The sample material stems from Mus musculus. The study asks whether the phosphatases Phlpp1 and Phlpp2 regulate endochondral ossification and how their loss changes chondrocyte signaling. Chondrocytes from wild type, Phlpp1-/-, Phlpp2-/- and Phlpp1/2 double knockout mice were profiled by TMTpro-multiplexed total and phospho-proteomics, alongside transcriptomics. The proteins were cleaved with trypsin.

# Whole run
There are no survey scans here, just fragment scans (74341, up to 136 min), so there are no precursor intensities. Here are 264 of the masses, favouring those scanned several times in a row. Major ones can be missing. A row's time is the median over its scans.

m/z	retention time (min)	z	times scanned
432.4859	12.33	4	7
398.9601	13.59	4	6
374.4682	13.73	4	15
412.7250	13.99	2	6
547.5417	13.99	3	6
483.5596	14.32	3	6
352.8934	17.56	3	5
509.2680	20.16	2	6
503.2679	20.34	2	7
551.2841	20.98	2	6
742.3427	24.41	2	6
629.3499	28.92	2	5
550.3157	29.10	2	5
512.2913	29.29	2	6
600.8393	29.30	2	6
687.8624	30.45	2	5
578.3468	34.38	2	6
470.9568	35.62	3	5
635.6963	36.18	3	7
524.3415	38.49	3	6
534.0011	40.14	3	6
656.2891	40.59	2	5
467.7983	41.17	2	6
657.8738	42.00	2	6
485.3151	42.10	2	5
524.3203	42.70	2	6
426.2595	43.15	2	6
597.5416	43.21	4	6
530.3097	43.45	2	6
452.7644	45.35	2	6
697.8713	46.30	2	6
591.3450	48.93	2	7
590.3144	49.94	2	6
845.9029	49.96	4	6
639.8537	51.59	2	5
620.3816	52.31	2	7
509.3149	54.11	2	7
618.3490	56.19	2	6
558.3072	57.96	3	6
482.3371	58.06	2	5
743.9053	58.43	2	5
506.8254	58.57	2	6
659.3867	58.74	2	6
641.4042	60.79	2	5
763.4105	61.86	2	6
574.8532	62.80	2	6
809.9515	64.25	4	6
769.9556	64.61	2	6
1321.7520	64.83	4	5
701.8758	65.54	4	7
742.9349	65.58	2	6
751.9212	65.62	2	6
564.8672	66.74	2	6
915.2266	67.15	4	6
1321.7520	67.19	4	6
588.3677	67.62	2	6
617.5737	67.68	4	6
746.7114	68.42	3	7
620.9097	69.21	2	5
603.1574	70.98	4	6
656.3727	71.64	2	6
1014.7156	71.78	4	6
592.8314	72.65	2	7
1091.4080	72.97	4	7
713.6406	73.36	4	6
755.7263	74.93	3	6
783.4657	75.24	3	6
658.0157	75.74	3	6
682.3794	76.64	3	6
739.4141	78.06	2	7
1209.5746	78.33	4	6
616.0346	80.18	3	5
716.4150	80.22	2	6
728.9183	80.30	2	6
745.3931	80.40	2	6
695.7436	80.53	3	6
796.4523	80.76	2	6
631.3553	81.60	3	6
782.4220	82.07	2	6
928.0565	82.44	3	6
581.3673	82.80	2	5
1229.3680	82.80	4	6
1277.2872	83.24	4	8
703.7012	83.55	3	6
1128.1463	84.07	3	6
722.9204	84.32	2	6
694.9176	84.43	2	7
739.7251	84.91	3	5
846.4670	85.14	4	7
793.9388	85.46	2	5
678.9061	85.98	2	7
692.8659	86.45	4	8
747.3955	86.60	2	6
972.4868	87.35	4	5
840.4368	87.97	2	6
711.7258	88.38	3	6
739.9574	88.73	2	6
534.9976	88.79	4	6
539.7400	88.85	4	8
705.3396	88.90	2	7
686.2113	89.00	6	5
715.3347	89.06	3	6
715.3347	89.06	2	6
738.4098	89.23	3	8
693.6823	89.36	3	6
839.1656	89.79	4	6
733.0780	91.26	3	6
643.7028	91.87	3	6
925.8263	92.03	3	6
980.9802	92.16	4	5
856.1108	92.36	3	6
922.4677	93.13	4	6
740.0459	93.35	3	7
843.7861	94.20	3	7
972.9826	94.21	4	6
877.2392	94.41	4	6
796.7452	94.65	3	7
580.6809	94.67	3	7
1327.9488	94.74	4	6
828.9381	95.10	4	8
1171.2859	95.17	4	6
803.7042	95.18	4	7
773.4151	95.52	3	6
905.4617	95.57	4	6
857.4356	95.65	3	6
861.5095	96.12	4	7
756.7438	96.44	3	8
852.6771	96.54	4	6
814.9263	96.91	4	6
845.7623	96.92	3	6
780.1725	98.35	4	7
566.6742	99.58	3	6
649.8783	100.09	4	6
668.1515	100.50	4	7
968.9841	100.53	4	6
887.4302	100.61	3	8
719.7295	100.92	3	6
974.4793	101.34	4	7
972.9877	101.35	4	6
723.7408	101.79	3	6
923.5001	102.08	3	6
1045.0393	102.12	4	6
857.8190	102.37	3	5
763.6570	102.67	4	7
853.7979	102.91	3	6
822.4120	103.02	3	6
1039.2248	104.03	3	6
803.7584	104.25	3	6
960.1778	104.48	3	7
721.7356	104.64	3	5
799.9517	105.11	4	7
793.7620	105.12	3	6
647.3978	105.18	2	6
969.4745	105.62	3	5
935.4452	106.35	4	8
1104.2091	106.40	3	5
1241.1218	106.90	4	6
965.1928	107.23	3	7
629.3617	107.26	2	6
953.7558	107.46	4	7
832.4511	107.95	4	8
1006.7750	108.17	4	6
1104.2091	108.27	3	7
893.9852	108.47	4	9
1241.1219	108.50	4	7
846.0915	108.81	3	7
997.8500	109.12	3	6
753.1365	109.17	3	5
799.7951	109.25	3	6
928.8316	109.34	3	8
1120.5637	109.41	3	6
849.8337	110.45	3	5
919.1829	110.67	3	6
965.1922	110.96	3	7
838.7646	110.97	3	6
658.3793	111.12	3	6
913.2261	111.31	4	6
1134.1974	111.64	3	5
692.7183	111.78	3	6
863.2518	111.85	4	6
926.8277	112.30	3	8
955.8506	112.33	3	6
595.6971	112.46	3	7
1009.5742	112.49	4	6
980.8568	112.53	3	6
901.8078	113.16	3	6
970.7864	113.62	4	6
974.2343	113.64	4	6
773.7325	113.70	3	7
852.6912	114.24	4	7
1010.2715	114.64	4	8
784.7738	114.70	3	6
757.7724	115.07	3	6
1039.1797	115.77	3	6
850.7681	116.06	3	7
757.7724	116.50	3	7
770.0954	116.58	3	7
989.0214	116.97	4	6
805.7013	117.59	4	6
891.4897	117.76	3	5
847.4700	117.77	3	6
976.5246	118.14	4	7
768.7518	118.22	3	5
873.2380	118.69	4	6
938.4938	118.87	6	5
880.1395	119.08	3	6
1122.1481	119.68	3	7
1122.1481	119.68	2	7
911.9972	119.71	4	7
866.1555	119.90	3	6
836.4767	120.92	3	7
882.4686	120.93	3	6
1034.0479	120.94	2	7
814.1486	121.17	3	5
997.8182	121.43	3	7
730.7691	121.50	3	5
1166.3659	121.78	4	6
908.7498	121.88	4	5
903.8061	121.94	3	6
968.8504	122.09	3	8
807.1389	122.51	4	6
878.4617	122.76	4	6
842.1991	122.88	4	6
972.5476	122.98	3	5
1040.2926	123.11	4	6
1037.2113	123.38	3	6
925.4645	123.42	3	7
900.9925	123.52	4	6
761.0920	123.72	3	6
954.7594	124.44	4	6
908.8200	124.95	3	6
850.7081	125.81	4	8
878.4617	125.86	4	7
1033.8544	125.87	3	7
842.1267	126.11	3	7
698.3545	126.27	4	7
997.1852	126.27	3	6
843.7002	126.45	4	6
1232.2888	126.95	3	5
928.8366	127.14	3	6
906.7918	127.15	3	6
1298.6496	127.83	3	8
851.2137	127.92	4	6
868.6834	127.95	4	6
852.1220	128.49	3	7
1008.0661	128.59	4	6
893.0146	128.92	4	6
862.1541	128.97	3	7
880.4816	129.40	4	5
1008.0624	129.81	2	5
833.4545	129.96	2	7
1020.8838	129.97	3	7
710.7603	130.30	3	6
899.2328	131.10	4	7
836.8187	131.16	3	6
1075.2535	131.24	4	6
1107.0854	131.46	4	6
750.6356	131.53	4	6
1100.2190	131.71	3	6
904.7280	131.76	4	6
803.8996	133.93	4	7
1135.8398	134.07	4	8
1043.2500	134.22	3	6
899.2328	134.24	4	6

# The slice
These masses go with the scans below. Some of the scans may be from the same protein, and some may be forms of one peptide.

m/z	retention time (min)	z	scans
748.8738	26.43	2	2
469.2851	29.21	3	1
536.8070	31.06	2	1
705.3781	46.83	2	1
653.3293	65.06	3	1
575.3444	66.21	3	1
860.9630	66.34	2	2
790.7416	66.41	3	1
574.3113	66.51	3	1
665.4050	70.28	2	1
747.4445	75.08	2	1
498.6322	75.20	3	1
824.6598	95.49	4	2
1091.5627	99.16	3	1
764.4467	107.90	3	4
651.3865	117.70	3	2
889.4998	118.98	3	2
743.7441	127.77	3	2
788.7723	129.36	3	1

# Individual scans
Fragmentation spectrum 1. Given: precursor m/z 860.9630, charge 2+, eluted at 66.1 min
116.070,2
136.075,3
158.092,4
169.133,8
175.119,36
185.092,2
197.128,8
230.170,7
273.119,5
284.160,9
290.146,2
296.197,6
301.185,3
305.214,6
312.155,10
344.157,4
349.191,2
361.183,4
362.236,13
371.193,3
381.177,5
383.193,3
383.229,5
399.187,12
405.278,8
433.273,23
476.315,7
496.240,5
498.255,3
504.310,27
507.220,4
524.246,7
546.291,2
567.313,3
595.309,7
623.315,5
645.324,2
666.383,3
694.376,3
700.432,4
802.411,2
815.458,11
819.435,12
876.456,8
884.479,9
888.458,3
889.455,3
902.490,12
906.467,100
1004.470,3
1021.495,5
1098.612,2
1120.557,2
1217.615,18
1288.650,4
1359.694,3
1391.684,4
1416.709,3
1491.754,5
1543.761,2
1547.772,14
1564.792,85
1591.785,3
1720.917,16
Suggested sequence: [TMTpro]-GAAPVDSPVVYADR
Reliability: almost certain
Source protein: LIM and cysteine-rich domains protein 1 (Lmcd1, Q8VEE1)
Identified fragments:
y1 +R	175.119
y2 +D	290.146
y3 +A	361.183
y4 +Y	524.246
y5 +V	623.315
y7 +PV	819.435
y8 +S	906.467
y9 +D	1021.495
y10 +V	1120.557
y11 +P	1217.615
y12 +A	1288.650
y13 +A	1359.694
b1 +[TMTpro]-G	362.236
b2 +A	433.273
b3 +A	504.310
b5 +PV	700.432
b6 +D	815.458
b7 +S	902.490
b9 +PV	1098.612
y1-NH3	158.092
y2-NH3	273.119
y3-NH3	344.157
y4-NH3	507.220
y7-NH3	802.411
y8-H2O	888.458
y9-NH3	1004.470
b7-H2O	884.479
a2	405.278
a3	476.315
p	1720.917
internal PV-CO	169.133
internal SP	185.092
internal PV	197.128
internal SPV	284.160
internal PVV	296.197
internal PVD	312.155
internal APVD	383.193
internal SPVV	383.229
internal PVDS	399.187
internal PVDSP	496.240
internal PVDSPV	595.309
internal PVVYAD	645.324
Imm-Y	136.075
intact tag	305.214
y8-H2O 13C	889.455

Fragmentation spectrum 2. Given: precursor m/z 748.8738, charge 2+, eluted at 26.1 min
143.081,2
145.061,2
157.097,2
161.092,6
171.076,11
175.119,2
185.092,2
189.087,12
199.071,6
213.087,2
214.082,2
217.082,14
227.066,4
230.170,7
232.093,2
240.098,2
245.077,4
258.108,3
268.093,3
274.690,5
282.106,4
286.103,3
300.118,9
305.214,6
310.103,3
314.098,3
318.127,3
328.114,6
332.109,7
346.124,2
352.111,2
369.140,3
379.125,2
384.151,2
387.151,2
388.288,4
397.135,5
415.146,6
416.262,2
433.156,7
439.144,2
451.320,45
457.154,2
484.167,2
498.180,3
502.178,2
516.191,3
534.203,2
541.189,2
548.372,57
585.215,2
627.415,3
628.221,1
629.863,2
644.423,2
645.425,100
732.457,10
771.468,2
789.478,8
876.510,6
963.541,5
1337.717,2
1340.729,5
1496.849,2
Suggested sequence: TSEDTSSGSPPK[TMTpro]
Reliability: almost certain
Source protein: Apoptosis inhibitor 5 (Api5, O35841)
Identified fragments:
y1 +K[TMTpro]	451.320
y2 +P	548.372
y3 +P	645.425
y4 +S	732.457
y5 +G	789.478
y6 +S	876.510
y7 +S	963.541
b2 +TS	189.087
b3 +E	318.127
b4 +D	433.156
b5 +T	534.203
y3-H2O	627.415
y5-H2O	771.468
b2-H2O	171.076
b3-H2O	300.118
b4-H2O	415.146
b5-H2O	516.191
a2	161.092
internal SG	145.061
internal SP-CO	157.097
internal SP	185.092
internal SE-H2O	199.071
internal SSG-H2O	214.082
internal SE	217.082
internal ED-H2O	227.066
internal SSG	232.093
internal ED	245.077
internal SED-H2O	314.098
internal EDT-H2O	328.114
internal SED	332.109
internal EDT	346.124
intact tag	305.214

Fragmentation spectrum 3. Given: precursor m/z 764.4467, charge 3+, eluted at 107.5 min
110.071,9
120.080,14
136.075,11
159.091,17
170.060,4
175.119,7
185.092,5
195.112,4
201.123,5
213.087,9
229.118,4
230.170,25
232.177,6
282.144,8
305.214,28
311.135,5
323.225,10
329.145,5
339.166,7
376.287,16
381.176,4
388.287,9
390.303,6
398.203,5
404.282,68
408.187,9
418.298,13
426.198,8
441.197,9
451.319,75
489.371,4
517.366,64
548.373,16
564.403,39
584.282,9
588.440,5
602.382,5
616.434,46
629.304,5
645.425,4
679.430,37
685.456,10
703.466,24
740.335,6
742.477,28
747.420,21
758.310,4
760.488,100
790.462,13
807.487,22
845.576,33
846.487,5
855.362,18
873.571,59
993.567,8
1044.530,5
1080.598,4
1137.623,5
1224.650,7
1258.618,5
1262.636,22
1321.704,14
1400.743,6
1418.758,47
Suggested sequence: [TMTpro]-VLVSGLPPSGSWQDLK[TMTpro]
Reliability: almost certain
Source protein: Serine/arginine-rich splicing factor 9 (Srsf9, Q9D0B0)
Identified fragments:
y1 +K[TMTpro]	451.319
y2 +L	564.403
y3 +D	679.430
y4 +Q	807.487
y5 +W	993.567
y6 +S	1080.598
y7 +G	1137.623
y8 +S	1224.650
y9 +P	1321.704
y10 +P	1418.758
b1 +[TMTpro]-V	404.282
b2 +L	517.366
b3 +V	616.434
b4 +S	703.466
b5 +G	760.488
b6 +L	873.571
y4-NH3	790.462
y10-H2O	1400.743
b4-H2O	685.456
b5-H2O	742.477
a1	376.287
a2	489.371
a3	588.440
a6	845.576
internal PS	185.092
internal PP	195.112
internal DL-CO	201.123
internal DL	229.118
internal PPS	282.144
internal PSGS	329.145
internal PPSG	339.166
internal PPSGS	426.198
Imm-W	159.091
intact tag	305.214

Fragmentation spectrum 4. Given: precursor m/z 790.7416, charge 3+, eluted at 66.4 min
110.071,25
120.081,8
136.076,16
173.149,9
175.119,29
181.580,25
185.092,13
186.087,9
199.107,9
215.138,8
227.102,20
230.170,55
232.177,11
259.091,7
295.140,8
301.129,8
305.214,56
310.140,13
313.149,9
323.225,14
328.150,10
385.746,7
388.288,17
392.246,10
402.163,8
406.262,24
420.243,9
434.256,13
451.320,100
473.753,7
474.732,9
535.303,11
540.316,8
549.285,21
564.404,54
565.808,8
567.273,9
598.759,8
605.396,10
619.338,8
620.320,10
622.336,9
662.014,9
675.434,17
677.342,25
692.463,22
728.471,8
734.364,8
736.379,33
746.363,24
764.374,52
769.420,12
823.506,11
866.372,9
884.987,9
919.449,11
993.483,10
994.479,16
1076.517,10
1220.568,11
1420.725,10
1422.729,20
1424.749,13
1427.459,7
Suggested sequence: [TMTpro]-EDAGSPSQGSPETMQLK[TMTpro]
Reliability: almost certain
Source protein: Y+L amino acid transporter 2 (Slc7a6, Q8BGK6)
Identified fragments:
y1 +K[TMTpro]	451.320
y2 +L	564.404
y3 +Q	692.463
y4 +M	823.506
y8^2+	619.338
b1 +[TMTpro]-E	434.256
b2 +D	549.285
b3 +A	620.320
b4 +G	677.342
b5 +S	764.374
b8 +PSQ	1076.517
b10 +GS	1220.568
y3-NH3	675.434
b5-H2O	746.363
a1	406.262
a5	736.379
internal PSQ-H2O	295.140
internal PET-H2O	310.140
internal PSQ	313.149
internal PET	328.150
intact tag	305.214

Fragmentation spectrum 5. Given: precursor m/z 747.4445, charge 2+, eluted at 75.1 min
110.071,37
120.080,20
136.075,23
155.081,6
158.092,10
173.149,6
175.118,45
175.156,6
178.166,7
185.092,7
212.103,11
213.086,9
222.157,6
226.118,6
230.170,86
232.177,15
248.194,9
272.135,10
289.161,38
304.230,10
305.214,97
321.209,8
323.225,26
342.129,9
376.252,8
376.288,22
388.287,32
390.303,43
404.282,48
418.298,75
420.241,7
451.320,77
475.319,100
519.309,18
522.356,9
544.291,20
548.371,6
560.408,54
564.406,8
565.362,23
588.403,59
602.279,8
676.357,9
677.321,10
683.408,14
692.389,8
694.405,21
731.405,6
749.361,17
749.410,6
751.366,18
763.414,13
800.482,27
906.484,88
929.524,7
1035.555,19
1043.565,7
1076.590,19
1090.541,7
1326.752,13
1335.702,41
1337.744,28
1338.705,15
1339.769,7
Suggested sequence: [TMTpro]-LGLPDENK[TMTpro]
Reliability: almost certain
Source protein: Chloride channel CLIC-like protein 1 (Clcc1, Q99LI2)
Identified fragments:
y1 +K[TMTpro]	451.320
y2 +N	565.362
y3 +E	694.405
y5 +PD	906.484
y7 +GL	1076.590
b1 +[TMTpro]-L	418.298
b2 +G	475.319
b3 +L	588.403
b5 +PD	800.482
b6 +E	929.524
b7 +N	1043.565
a1	390.303
a3	560.408
internal PDE	342.129
intact tag	305.214

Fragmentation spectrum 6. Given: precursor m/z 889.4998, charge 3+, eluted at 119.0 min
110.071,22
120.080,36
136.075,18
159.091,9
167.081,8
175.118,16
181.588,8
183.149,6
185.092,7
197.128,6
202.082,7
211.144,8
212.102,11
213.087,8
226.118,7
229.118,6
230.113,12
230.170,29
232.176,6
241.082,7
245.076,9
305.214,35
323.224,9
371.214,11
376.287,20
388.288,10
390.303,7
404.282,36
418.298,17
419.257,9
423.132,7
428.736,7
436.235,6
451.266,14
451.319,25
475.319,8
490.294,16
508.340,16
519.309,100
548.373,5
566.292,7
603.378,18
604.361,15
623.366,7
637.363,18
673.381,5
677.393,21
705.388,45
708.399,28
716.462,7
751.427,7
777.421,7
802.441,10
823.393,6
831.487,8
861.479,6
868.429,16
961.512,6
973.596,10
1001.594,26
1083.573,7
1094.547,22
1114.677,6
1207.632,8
Suggested sequence: [TMTpro]-IGQIDGLITQLETTQQDGK[TMTpro]
Reliability: almost certain
Source protein: Mitochondrial proton/calcium exchanger protein (Letm1, Q9Z2I0)
Identified fragments:
y1 +K[TMTpro]	451.319
y2 +G	508.340
y3 +D	623.366
y4 +Q	751.427
b1 +[TMTpro]-I	418.298
b2 +G	475.319
b3 +Q	603.378
b4 +I	716.462
b5 +D	831.487
b7 +GL	1001.594
b8 +I	1114.677
y5-H2O	861.479
a1	390.303
a7	973.596
intact tag	305.214

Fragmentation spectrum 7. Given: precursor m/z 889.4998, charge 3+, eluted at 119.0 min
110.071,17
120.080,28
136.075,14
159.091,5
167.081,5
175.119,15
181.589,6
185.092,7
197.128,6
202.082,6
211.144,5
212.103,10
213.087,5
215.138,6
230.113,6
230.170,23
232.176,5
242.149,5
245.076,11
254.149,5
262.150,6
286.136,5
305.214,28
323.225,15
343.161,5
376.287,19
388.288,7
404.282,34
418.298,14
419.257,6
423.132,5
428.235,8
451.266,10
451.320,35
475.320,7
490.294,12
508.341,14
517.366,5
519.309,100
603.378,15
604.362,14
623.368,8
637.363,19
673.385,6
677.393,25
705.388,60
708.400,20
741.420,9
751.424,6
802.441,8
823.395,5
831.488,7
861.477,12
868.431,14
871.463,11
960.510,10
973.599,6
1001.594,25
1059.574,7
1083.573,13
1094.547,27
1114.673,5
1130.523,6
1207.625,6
Same precursor as scan 6 and at about the same time. Shared peaks include that scan's b3, b5, b7, b8, y1, y2, y3 and y4.
Suggested sequence: [TMTpro]-IGQIDGLITQLETTQQDGK[TMTpro]
Reliability: almost certain
Source protein: Mitochondrial proton/calcium exchanger protein (Letm1, Q9Z2I0)
Identified fragments:
y1 +K[TMTpro]	451.320
y2 +G	508.341
y3 +D	623.368
y4 +Q	751.424
b1 +[TMTpro]-I	418.298
b2 +G	475.320
b3 +Q	603.378
b5 +ID	831.488
b7 +GL	1001.594
b8 +I	1114.673
y5-H2O	861.477
a7	973.599
intact tag	305.214

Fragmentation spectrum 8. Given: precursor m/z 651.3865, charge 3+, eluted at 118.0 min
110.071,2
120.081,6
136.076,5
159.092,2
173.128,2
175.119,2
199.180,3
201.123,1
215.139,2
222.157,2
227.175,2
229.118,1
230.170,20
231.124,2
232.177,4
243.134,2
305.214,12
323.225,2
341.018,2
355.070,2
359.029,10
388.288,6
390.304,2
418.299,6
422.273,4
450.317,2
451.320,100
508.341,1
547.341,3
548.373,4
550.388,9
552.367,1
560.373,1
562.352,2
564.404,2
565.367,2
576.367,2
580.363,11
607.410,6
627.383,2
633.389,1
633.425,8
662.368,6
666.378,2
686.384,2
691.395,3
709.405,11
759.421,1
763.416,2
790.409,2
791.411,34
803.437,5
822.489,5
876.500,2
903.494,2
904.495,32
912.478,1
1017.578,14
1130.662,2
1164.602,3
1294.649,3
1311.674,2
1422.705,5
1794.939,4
Suggested sequence: [TMTpro]-LEDEILLLEEK[TMTpro]
Reliability: almost certain
Source protein: Melanoma inhibitory activity protein 2 (Mia2, Q91ZV0)
Identified fragments:
y1 +K[TMTpro]	451.320
y2 +E	580.363
y3 +E	709.405
y4 +L	822.489
b1 +[TMTpro]-L	418.299
b2 +E	547.341
b3 +D	662.368
b4 +E	791.411
b5 +I	904.495
b6 +L	1017.578
b7 +L	1130.662
y2-H2O	562.352
y3-H2O	691.395
y10-NH3^2+	759.421
a1	390.304
a4	763.416
a5	876.500
internal IL-CO	199.180
internal EI-CO	215.139
internal IL	227.175
internal EI	243.134
intact tag	305.214

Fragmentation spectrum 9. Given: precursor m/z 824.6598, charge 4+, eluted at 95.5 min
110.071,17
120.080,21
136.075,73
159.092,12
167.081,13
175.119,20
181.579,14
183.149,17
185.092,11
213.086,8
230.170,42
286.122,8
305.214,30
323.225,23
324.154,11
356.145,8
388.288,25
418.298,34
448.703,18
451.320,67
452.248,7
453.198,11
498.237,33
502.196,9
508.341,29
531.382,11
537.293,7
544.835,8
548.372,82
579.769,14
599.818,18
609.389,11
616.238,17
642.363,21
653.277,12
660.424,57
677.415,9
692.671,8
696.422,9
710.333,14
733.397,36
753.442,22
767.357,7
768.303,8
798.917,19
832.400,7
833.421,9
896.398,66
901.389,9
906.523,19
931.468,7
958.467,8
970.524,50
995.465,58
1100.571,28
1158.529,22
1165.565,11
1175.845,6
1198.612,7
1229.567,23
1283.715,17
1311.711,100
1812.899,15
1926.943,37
Suggested sequence: [TMTpro]-LLEYM[Oxidation]PLPPEEAEN[Deamidated]GENAGNEEPK[TMTpro]
Reliability: about even
Lower-ranked matches: [TMTpro]-LLEYM[Oxidation]PLPPEEAENGEN[Deamidated]AGNEEPK[TMTpro], less likely; [TMTpro]-LLEYM[Oxidation]PLPPEEAENGENAGN[Deamidated]EEPK[TMTpro], less likely
Source protein: Apoptosis inhibitor 5 (Api5, O35841), if the peptide is right
Identified fragments for the first candidate:
y1 +K[TMTpro]	451.320
y2 +P	548.372
y3 +E	677.415
b1 +[TMTpro]-L	418.298
b2 +L	531.382
b3 +E	660.424
b5 +YM[Oxidation]	970.524
b5-CH4SO	906.523
internal PPE	324.154
internal PEE	356.145
internal PPEE	453.198
internal PPEEAE	653.277
Imm-Y	136.075
intact tag	305.214

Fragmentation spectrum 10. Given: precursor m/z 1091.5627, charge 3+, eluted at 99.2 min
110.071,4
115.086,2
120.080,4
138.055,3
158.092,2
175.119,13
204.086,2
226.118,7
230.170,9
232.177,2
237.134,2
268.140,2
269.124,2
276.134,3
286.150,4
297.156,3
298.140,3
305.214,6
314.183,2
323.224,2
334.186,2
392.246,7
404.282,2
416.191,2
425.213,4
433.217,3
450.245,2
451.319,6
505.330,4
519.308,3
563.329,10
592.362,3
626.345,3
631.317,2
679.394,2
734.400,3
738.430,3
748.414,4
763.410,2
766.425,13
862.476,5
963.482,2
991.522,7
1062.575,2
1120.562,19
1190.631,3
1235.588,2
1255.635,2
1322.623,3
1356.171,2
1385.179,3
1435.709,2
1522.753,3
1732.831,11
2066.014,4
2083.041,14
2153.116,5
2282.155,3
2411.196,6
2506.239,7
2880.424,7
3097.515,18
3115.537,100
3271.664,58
Suggested sequence: [TMTpro]-SLSSSPQAQPPRPAELSDEEVAELFQR
Reliability: almost certain
Source protein: GRIP1-associated protein 1 (Gripap1, Q8VD04)
Identified fragments:
y1 +R	175.119
y3 +FQ	450.245
y4 +L	563.329
y6 +AE	763.410
y7 +V	862.476
y9 +EE	1120.562
y10 +D	1235.588
y11 +S	1322.623
y12 +L	1435.709
y15 +PAE	1732.831
y18 +PPR	2083.041
b1 +[TMTpro]-S	392.246
b2 +L	505.330
b3 +S	592.362
b4 +S	679.394
b5 +S	766.425
b8 +PQA	1062.575
b9 +Q	1190.631
b18	2153.116
b19 +E	2282.155
b20 +E	2411.196
b21^2+ +V	1255.635
y1-NH3	158.092
y2-NH3	286.150
y3-NH3	433.217
y18-NH3	2066.014
b5-H2O	748.414
a5	738.430
internal PQA	297.156
internal PAE	298.140
internal PQAQ	425.213
Imm-F	120.080
intact tag	305.214

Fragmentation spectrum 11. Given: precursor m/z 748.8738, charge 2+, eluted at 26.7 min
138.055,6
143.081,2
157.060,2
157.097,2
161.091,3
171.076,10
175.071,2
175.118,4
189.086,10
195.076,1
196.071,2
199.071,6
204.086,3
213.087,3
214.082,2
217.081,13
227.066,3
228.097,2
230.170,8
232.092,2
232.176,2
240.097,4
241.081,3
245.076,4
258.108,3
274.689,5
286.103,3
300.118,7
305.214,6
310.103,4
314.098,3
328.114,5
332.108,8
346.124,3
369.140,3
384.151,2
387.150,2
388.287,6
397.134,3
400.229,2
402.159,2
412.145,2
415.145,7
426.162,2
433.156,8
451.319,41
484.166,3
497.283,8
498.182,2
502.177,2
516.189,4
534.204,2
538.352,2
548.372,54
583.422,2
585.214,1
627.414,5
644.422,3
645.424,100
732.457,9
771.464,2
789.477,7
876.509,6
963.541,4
Same precursor as scan 2. Shared peaks include scan 2's b5, y1, y2, y3, y4, y5, y6 and y7.
Suggested sequence: TSEDTSSGSPPK[TMTpro]
Reliability: almost certain
Source protein: Apoptosis inhibitor 5 (Api5, O35841)
Identified fragments:
y1 +K[TMTpro]	451.319
y2 +P	548.372
y3 +P	645.424
y4 +S	732.457
y5 +G	789.477
y6 +S	876.509
y7 +S	963.541
b2 +TS	189.086
b4 +ED	433.156
b5 +T	534.204
y3-H2O	627.414
y5-H2O	771.464
b2-H2O	171.076
b3-H2O	300.118
b4-H2O	415.145
b5-H2O	516.189
a2	161.091
internal SS-H2O	157.060
internal SS	175.071
internal SE-H2O	199.071
internal SSG-H2O	214.082
internal SE	217.081
internal ED-H2O	227.066
internal SSG	232.092
internal ED	245.076
internal SED-H2O	314.098
internal EDT-H2O	328.114
internal SED	332.108
internal EDT	346.124
intact tag	305.214

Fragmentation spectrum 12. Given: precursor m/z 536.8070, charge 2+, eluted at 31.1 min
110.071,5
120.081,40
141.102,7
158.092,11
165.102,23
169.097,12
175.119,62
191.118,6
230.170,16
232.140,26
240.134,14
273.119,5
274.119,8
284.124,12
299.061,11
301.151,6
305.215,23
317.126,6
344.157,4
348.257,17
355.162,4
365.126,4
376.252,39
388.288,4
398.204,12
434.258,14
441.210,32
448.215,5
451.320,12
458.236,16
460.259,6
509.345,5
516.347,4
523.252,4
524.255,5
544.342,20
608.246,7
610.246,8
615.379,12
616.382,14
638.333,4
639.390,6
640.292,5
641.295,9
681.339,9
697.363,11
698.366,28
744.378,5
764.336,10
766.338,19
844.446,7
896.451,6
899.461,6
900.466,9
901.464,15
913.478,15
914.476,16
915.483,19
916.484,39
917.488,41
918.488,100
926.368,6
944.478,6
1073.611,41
Suggested sequence: [TMTpro]-APAAPADR
Reliability: less likely
Source protein: Zinc finger CCCH domain-containing protein 18 (Zc3h18, Q0P678), if the peptide is right
Identified fragments:
y1 +R	175.119
y4 +PAD	458.236
y7 +PAA	697.363
b1 +[TMTpro]-A	376.252
b3 +PA	544.342
b4 +A	615.379
y1-NH3	158.092
y2-NH3	273.119
y3-NH3	344.157
y4-NH3	441.210
a1	348.257
a3	516.347
internal PAA	240.134
internal PAD	284.124
internal APAD	355.162
internal PAAPAD	523.252
intact tag	305.215

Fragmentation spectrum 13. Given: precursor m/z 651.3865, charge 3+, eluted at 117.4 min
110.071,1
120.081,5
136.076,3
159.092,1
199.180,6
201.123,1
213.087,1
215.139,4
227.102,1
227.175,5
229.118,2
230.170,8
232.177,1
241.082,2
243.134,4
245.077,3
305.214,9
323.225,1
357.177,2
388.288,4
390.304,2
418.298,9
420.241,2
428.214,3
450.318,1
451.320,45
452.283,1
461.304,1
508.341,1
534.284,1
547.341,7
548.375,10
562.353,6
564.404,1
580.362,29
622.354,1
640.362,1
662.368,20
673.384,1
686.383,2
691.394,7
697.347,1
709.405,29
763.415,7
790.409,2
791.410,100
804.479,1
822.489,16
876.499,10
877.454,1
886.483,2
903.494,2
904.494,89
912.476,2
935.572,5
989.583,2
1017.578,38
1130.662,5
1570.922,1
Same precursor as scan 8. Shared peaks include scan 8's b4, b5, b6, b7, y1, y2, y3 and y4.
Suggested sequence: [TMTpro]-LEDEILLLEEK[TMTpro]
Reliability: almost certain
Source protein: Melanoma inhibitory activity protein 2 (Mia2, Q91ZV0)
Identified fragments:
y1 +K[TMTpro]	451.320
y2 +E	580.362
y3 +E	709.405
y4 +L	822.489
y5 +L	935.572
b1 +[TMTpro]-L	418.298
b2 +E	547.341
b3 +D	662.368
b4 +E	791.410
b5 +I	904.494
b6 +L	1017.578
b7 +L	1130.662
y2-H2O	562.353
y3-H2O	691.394
y4-H2O	804.479
b5-H2O	886.483
a1	390.304
a4	763.415
a5	876.499
a6	989.583
internal IL-CO	199.180
internal EI-CO	215.139
internal IL	227.175
internal EI	243.134
internal ED	245.077
intact tag	305.214

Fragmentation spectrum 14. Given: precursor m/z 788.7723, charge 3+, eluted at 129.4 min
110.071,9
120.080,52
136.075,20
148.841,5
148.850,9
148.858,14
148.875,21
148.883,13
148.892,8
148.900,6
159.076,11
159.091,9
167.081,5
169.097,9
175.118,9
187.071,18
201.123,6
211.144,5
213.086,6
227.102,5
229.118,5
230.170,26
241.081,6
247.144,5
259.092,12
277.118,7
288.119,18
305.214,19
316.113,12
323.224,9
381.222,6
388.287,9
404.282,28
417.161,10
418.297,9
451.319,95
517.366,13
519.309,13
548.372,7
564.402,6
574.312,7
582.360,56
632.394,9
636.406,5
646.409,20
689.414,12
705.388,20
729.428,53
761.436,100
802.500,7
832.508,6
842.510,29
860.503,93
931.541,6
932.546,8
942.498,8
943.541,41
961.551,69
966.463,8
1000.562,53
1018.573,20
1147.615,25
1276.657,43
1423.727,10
Suggested sequence: [TMTpro]-VLEDVTGEEFVLFMK[TMTpro]
Reliability: almost certain
Source protein: Apoptosis inhibitor 5 (Api5, O35841)
Identified fragments:
y1 +K[TMTpro]	451.319
y2 +M	582.360
y3 +F	729.428
y4 +L	842.510
b1 +[TMTpro]-V	404.282
b2 +L	517.366
b3 +E	646.409
b4 +D	761.436
b5 +V	860.503
b6 +T	961.551
b7 +G	1018.573
b8 +E	1147.615
b9 +E	1276.657
b10 +F	1423.727
b6-H2O	943.541
b7-H2O	1000.562
a5	832.508
internal TG	159.076
internal GE	187.071
internal VT	201.123
internal EE-H2O	241.081
internal FV	247.144
internal EE	259.092
internal EF	277.118
internal TGE	288.119
internal GEE	316.113
internal TGEE	417.161
Imm-F	120.080
intact tag	305.214

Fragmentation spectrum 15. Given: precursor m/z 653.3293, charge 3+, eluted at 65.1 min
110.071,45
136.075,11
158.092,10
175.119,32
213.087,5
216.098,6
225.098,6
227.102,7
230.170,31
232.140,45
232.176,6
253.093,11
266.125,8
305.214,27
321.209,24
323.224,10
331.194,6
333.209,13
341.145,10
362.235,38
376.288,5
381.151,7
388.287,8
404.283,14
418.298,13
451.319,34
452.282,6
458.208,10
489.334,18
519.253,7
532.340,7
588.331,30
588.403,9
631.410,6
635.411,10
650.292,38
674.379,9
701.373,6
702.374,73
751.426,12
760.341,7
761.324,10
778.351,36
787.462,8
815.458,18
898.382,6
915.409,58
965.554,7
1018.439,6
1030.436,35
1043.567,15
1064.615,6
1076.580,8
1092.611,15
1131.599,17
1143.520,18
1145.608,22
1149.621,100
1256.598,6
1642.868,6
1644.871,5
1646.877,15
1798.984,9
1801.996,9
Suggested sequence: [TMTpro]-GPENLLDHQMNTER
Reliability: almost certain
Source protein: Melanoma inhibitory activity protein 2 (Mia2, Q91ZV0)
Identified fragments:
y1 +R	175.119
y4 +NTE	519.253
y5 +M	650.292
y6 +Q	778.351
y7 +H	915.409
y7^2+	458.208
y8 +D	1030.436
y9 +L	1143.520
y10 +L	1256.598
b1 +[TMTpro]-G	362.235
b3 +PE	588.331
b4 +N	702.374
b5 +L	815.458
b7 +LD	1043.567
y1-NH3	158.092
y6-H2O	760.341
y6-NH3	761.324
y7-NH3	898.382
a4	674.379
a5	787.462
internal NT	216.098
internal DH-CO	225.098
internal PE	227.102
internal DH	253.093
internal HQ	266.125
internal PEN	341.145
internal DHQ	381.151
Imm-H	110.071
intact tag	305.214

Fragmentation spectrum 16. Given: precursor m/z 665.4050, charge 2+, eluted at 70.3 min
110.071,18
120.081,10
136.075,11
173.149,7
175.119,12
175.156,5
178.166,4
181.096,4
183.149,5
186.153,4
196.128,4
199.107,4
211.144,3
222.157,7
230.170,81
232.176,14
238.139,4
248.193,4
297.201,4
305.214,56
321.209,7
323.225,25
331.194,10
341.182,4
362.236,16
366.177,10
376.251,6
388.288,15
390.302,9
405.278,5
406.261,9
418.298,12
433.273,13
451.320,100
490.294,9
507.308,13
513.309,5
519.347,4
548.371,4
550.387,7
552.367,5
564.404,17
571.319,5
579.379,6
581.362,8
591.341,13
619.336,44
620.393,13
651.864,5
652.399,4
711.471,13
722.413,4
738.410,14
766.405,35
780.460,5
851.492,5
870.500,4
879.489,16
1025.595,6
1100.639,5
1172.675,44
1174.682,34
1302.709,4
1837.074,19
Suggested sequence: [TMTpro]-GAGEFIK[TMTpro]
Reliability: almost certain
Source protein: Chloride channel CLIC-like protein 1 (Clcc1, Q99LI2)
Identified fragments:
y1 +K[TMTpro]	451.320
y2 +I	564.404
y3 +F	711.471
b1 +[TMTpro]-G	362.236
b2 +A	433.273
b3 +G	490.294
b4 +E	619.336
b5 +F	766.405
b6 +I	879.489
a2	405.278
a4	591.341
a5	738.410
a6	851.492
Imm-F	120.081
intact tag	305.214

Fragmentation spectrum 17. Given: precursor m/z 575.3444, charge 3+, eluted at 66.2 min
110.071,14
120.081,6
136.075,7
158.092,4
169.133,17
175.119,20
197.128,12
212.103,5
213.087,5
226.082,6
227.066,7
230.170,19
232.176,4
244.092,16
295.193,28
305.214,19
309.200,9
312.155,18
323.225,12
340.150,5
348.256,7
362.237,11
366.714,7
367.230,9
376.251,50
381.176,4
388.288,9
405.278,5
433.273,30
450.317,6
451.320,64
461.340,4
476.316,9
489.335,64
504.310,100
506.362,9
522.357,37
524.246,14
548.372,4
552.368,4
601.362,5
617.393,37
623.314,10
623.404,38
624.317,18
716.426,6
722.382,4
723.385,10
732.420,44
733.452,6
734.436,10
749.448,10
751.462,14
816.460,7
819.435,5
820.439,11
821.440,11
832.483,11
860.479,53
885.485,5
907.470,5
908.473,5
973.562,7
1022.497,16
Suggested sequence: [TMTpro]-ALQDQIQTAK[TMTpro]
Reliability: almost certain
Source protein: GRIP1-associated protein 1 (Gripap1, Q8VD04)
Identified fragments:
y1 +K[TMTpro]	451.320
y2 +A	522.357
y3 +T	623.404
y4 +Q	751.462
b1 +[TMTpro]-A	376.251
b2 +L	489.335
b3 +Q	617.393
b4 +D	732.420
b5 +Q	860.479
b6 +I	973.562
y4-H2O	733.452
y4-NH3	734.436
y4-H2O^2+	367.230
a1	348.256
a2	461.340
a5	832.483
internal QD	244.092
intact tag	305.214
Probably co-isolated: [TMTpro]-GAAPVDSPVVYADR (3+, m/z 574.31): y1 175.119, b2 433.273, b3 504.310, y4 524.246, b4 601.362, y5 623.314, y6 722.382, y7 819.435

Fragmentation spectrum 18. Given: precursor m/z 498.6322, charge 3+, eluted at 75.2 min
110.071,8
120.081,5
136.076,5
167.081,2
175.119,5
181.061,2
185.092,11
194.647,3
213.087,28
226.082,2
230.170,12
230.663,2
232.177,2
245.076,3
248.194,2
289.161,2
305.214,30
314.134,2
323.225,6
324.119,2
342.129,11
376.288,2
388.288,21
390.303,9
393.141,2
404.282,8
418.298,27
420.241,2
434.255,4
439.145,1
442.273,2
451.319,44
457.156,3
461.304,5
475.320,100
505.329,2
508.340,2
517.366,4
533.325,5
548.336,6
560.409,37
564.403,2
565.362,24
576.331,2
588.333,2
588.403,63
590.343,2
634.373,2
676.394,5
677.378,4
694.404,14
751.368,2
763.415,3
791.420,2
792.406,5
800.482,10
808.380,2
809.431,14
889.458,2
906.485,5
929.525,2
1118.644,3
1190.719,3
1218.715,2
Same neutral mass as scan 5, in a different charge state and at about the same time. The peaks in common include that scan's b2, b3, b5, b6, y1, y2, y3 and y5.
Suggested sequence: [TMTpro]-LGLPDENK[TMTpro]
Reliability: almost certain
Source protein: Chloride channel CLIC-like protein 1 (Clcc1, Q99LI2)
Identified fragments:
y1 +K[TMTpro]	451.319
y2 +N	565.362
y3 +E	694.404
y4 +D	809.431
y5 +P	906.485
b1 +[TMTpro]-L	418.298
b2 +G	475.320
b3 +L	588.403
b5 +PD	800.482
b6 +E	929.525
y2-NH3	548.336
y3-H2O	676.394
y3-NH3	677.378
y4-H2O	791.420
y4-NH3	792.406
y5-NH3	889.458
a1	390.303
a3	560.409
internal PD-CO	185.092
internal PD	213.087
internal DE	245.076
internal PDE-H2O	324.119
internal PDE	342.129
intact tag	305.214

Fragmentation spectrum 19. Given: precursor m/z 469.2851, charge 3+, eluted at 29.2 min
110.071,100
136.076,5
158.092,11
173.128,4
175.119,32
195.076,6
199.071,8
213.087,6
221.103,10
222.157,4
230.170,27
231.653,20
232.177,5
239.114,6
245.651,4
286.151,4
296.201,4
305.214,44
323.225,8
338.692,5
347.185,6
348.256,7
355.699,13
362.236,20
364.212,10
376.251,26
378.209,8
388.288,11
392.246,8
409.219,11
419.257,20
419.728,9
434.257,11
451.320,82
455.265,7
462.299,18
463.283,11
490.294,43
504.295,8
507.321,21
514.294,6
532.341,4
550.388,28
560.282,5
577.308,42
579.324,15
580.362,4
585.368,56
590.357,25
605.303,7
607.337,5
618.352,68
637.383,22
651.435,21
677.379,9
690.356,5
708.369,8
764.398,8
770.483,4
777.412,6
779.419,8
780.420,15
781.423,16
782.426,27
Suggested sequence: [TMTpro]-ANQHTVK[TMTpro]
Reliability: almost certain
Source protein: Y+L amino acid transporter 2 (Slc7a6, Q8BGK6)
Identified fragments:
y1 +K[TMTpro]	451.320
y2 +V	550.388
y3 +T	651.435
b1 +[TMTpro]-A	376.251
b2 +N	490.294
b3 +Q	618.352
b4^2+ +H	378.209
y4-H2O	770.483
b5-H2O^2+	419.728
a1	348.256
a2	462.299
a3	590.357
p-H2O^3+	463.283
internal HT-H2O	221.103
internal HT	239.114
Imm-H	110.071
intact tag	305.214

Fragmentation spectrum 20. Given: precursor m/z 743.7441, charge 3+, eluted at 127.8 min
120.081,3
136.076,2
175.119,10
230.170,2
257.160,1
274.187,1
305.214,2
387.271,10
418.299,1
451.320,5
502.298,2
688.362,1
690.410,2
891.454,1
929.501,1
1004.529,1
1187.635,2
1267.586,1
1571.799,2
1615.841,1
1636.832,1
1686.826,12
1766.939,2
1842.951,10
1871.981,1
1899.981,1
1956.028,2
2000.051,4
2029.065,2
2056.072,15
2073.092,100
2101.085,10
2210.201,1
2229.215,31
Suggested sequence: unassigned

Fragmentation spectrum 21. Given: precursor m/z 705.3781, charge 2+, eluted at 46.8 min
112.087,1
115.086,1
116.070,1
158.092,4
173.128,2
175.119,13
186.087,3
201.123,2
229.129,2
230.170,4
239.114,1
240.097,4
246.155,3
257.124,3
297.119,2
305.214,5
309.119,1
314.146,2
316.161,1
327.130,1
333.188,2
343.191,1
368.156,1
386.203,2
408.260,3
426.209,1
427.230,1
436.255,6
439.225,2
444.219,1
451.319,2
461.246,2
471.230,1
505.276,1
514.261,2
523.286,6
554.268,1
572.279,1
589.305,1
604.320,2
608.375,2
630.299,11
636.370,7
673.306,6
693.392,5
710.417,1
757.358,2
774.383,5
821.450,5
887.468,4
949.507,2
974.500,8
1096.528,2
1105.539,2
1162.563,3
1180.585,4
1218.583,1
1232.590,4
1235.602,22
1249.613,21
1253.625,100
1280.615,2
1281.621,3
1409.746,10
Suggested sequence: [TMTpro]-MSLGQQQSAR
Reliability: almost certain
Source protein: LIM and cysteine-rich domains protein 1 (Lmcd1, Q8VEE1)
Identified fragments:
y1 +R	175.119
y2 +A	246.155
y3 +S	333.188
y4 +Q	461.246
y5 +Q	589.305
y7 +GQ	774.383
y8 +L	887.468
y9 +S	974.500
b1 +[TMTpro]-M	436.255
b2 +S	523.286
b3 +L	636.370
b4 +G	693.392
b5 +Q	821.450
b6 +Q	949.507
y1-NH3	158.092
y2-NH3	229.129
y3-NH3	316.161
y4-NH3	444.219
y5-NH3	572.279
y7-NH3	757.358
b2-H2O	505.276
a1	408.260
a3	608.375
p	1409.746
internal GQQ	314.146
internal SLGQ	386.203
internal LGQQ	427.230
Imm-R-NH3	112.087
intact tag	305.214

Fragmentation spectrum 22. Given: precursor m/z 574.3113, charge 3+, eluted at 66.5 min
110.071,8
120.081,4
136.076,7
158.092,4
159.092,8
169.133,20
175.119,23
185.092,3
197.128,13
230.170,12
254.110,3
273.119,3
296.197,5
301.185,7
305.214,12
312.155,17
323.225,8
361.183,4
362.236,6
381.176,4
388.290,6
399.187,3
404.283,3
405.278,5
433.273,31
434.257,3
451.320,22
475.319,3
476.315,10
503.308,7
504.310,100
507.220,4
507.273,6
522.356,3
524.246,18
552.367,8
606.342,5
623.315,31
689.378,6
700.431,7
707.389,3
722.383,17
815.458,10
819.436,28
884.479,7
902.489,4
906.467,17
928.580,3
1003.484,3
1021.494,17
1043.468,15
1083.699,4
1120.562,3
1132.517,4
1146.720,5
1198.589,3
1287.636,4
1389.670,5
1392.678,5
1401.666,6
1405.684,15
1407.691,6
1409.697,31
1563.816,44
The same neutral mass as scan 1, in a different charge state and at about the same time. The peaks in common include that scan's y1, y3, y4, y5, y7, y8, y9 and y10.
Suggested sequence: [TMTpro]-GAAPVDSPVVYADR
Reliability: almost certain
Source protein: LIM and cysteine-rich domains protein 1 (Lmcd1, Q8VEE1)
Identified fragments:
y1 +R	175.119
y3 +AD	361.183
y4 +Y	524.246
y5 +V	623.315
y6 +V	722.383
y7 +P	819.436
y8 +S	906.467
y9 +D	1021.494
y10 +V	1120.562
b1 +[TMTpro]-G	362.236
b2 +A	433.273
b3 +A	504.310
b5 +PV	700.431
b6 +D	815.458
b7 +S	902.489
y1-NH3	158.092
y2-NH3	273.119
y4-NH3	507.220
y9-H2O	1003.484
b7-H2O	884.479
a2	405.278
a3	476.315
internal PV-CO	169.133
internal SP	185.092
internal PV	197.128
internal PVV	296.197
internal PVD	312.155
internal PVDS	399.187
Imm-Y	136.076
intact tag	305.214

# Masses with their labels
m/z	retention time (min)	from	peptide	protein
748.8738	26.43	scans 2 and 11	TSEDTSSGSPPK[TMTpro]	Api5
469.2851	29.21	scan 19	[TMTpro]-ANQHTVK[TMTpro]	Slc7a6
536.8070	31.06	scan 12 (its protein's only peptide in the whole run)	[TMTpro]-APAAPADR (only a guess)	Zc3h18, if the peptide is right (rests on one peptide)
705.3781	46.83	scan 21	[TMTpro]-MSLGQQQSAR	Lmcd1
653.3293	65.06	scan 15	[TMTpro]-GPENLLDHQMNTER	Mia2
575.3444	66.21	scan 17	[TMTpro]-ALQDQIQTAK[TMTpro]	Gripap1
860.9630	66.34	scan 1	[TMTpro]-GAAPVDSPVVYADR	Lmcd1
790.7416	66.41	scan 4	[TMTpro]-EDAGSPSQGSPETMQLK[TMTpro]	Slc7a6
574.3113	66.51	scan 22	[TMTpro]-GAAPVDSPVVYADR	Lmcd1
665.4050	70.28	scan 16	[TMTpro]-GAGEFIK[TMTpro]	Clcc1
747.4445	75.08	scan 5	[TMTpro]-LGLPDENK[TMTpro]	Clcc1
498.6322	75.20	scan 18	[TMTpro]-LGLPDENK[TMTpro]	Clcc1
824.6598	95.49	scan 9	[TMTpro]-LLEYM[Oxidation]PLPPEEAEN[Deamidated]GENAGNEEPK[TMTpro] (uncertain)	Api5, if the peptide is right
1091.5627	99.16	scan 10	[TMTpro]-SLSSSPQAQPPRPAELSDEEVAELFQR	Gripap1
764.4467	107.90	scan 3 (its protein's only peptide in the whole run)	[TMTpro]-VLVSGLPPSGSWQDLK[TMTpro]	Srsf9 (rests on one peptide)
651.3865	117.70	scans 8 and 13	[TMTpro]-LEDEILLLEEK[TMTpro]	Mia2
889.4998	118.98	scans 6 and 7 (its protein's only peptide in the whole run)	[TMTpro]-IGQIDGLITQLETTQQDGK[TMTpro]	Letm1 (rests on one peptide)
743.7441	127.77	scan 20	unknown	-
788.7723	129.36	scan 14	[TMTpro]-VLEDVTGEEFVLFMK[TMTpro]	Api5

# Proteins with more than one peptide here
- Scans 1, 21 and 22: 2 peptides of LIM and cysteine-rich domains protein 1 (Lmcd1, Q8VEE1). These scans cover residues 15-24 and 248-261 of its 365 residues.
- Scans 2, 11 and 14: 2 peptides of Apoptosis inhibitor 5 (Api5, O35841). These scans cover residues 182-196 and 456-467 of its 504 residues. Scan 9 may belong here too.
- Scans 4 and 19: 2 peptides of Y+L amino acid transporter 2 (Slc7a6, Q8BGK6). These scans cover residues 19-42 of its 515 residues.
- Scans 5, 16 and 18: 2 peptides of Chloride channel CLIC-like protein 1 (Clcc1, Q99LI2). These scans cover residues 111-118 and 318-324 of its 539 residues.
- Scans 8, 13 and 15: 2 peptides of Melanoma inhibitory activity protein 2 (Mia2, Q91ZV0). These scans cover residues 738-748 and 1156-1169 of its 1396 residues.
- Scans 10 and 17: 2 peptides of GRIP1-associated protein 1 (Gripap1, Q8VD04). These scans cover residues 308-317 and 653-679 of its 806 residues.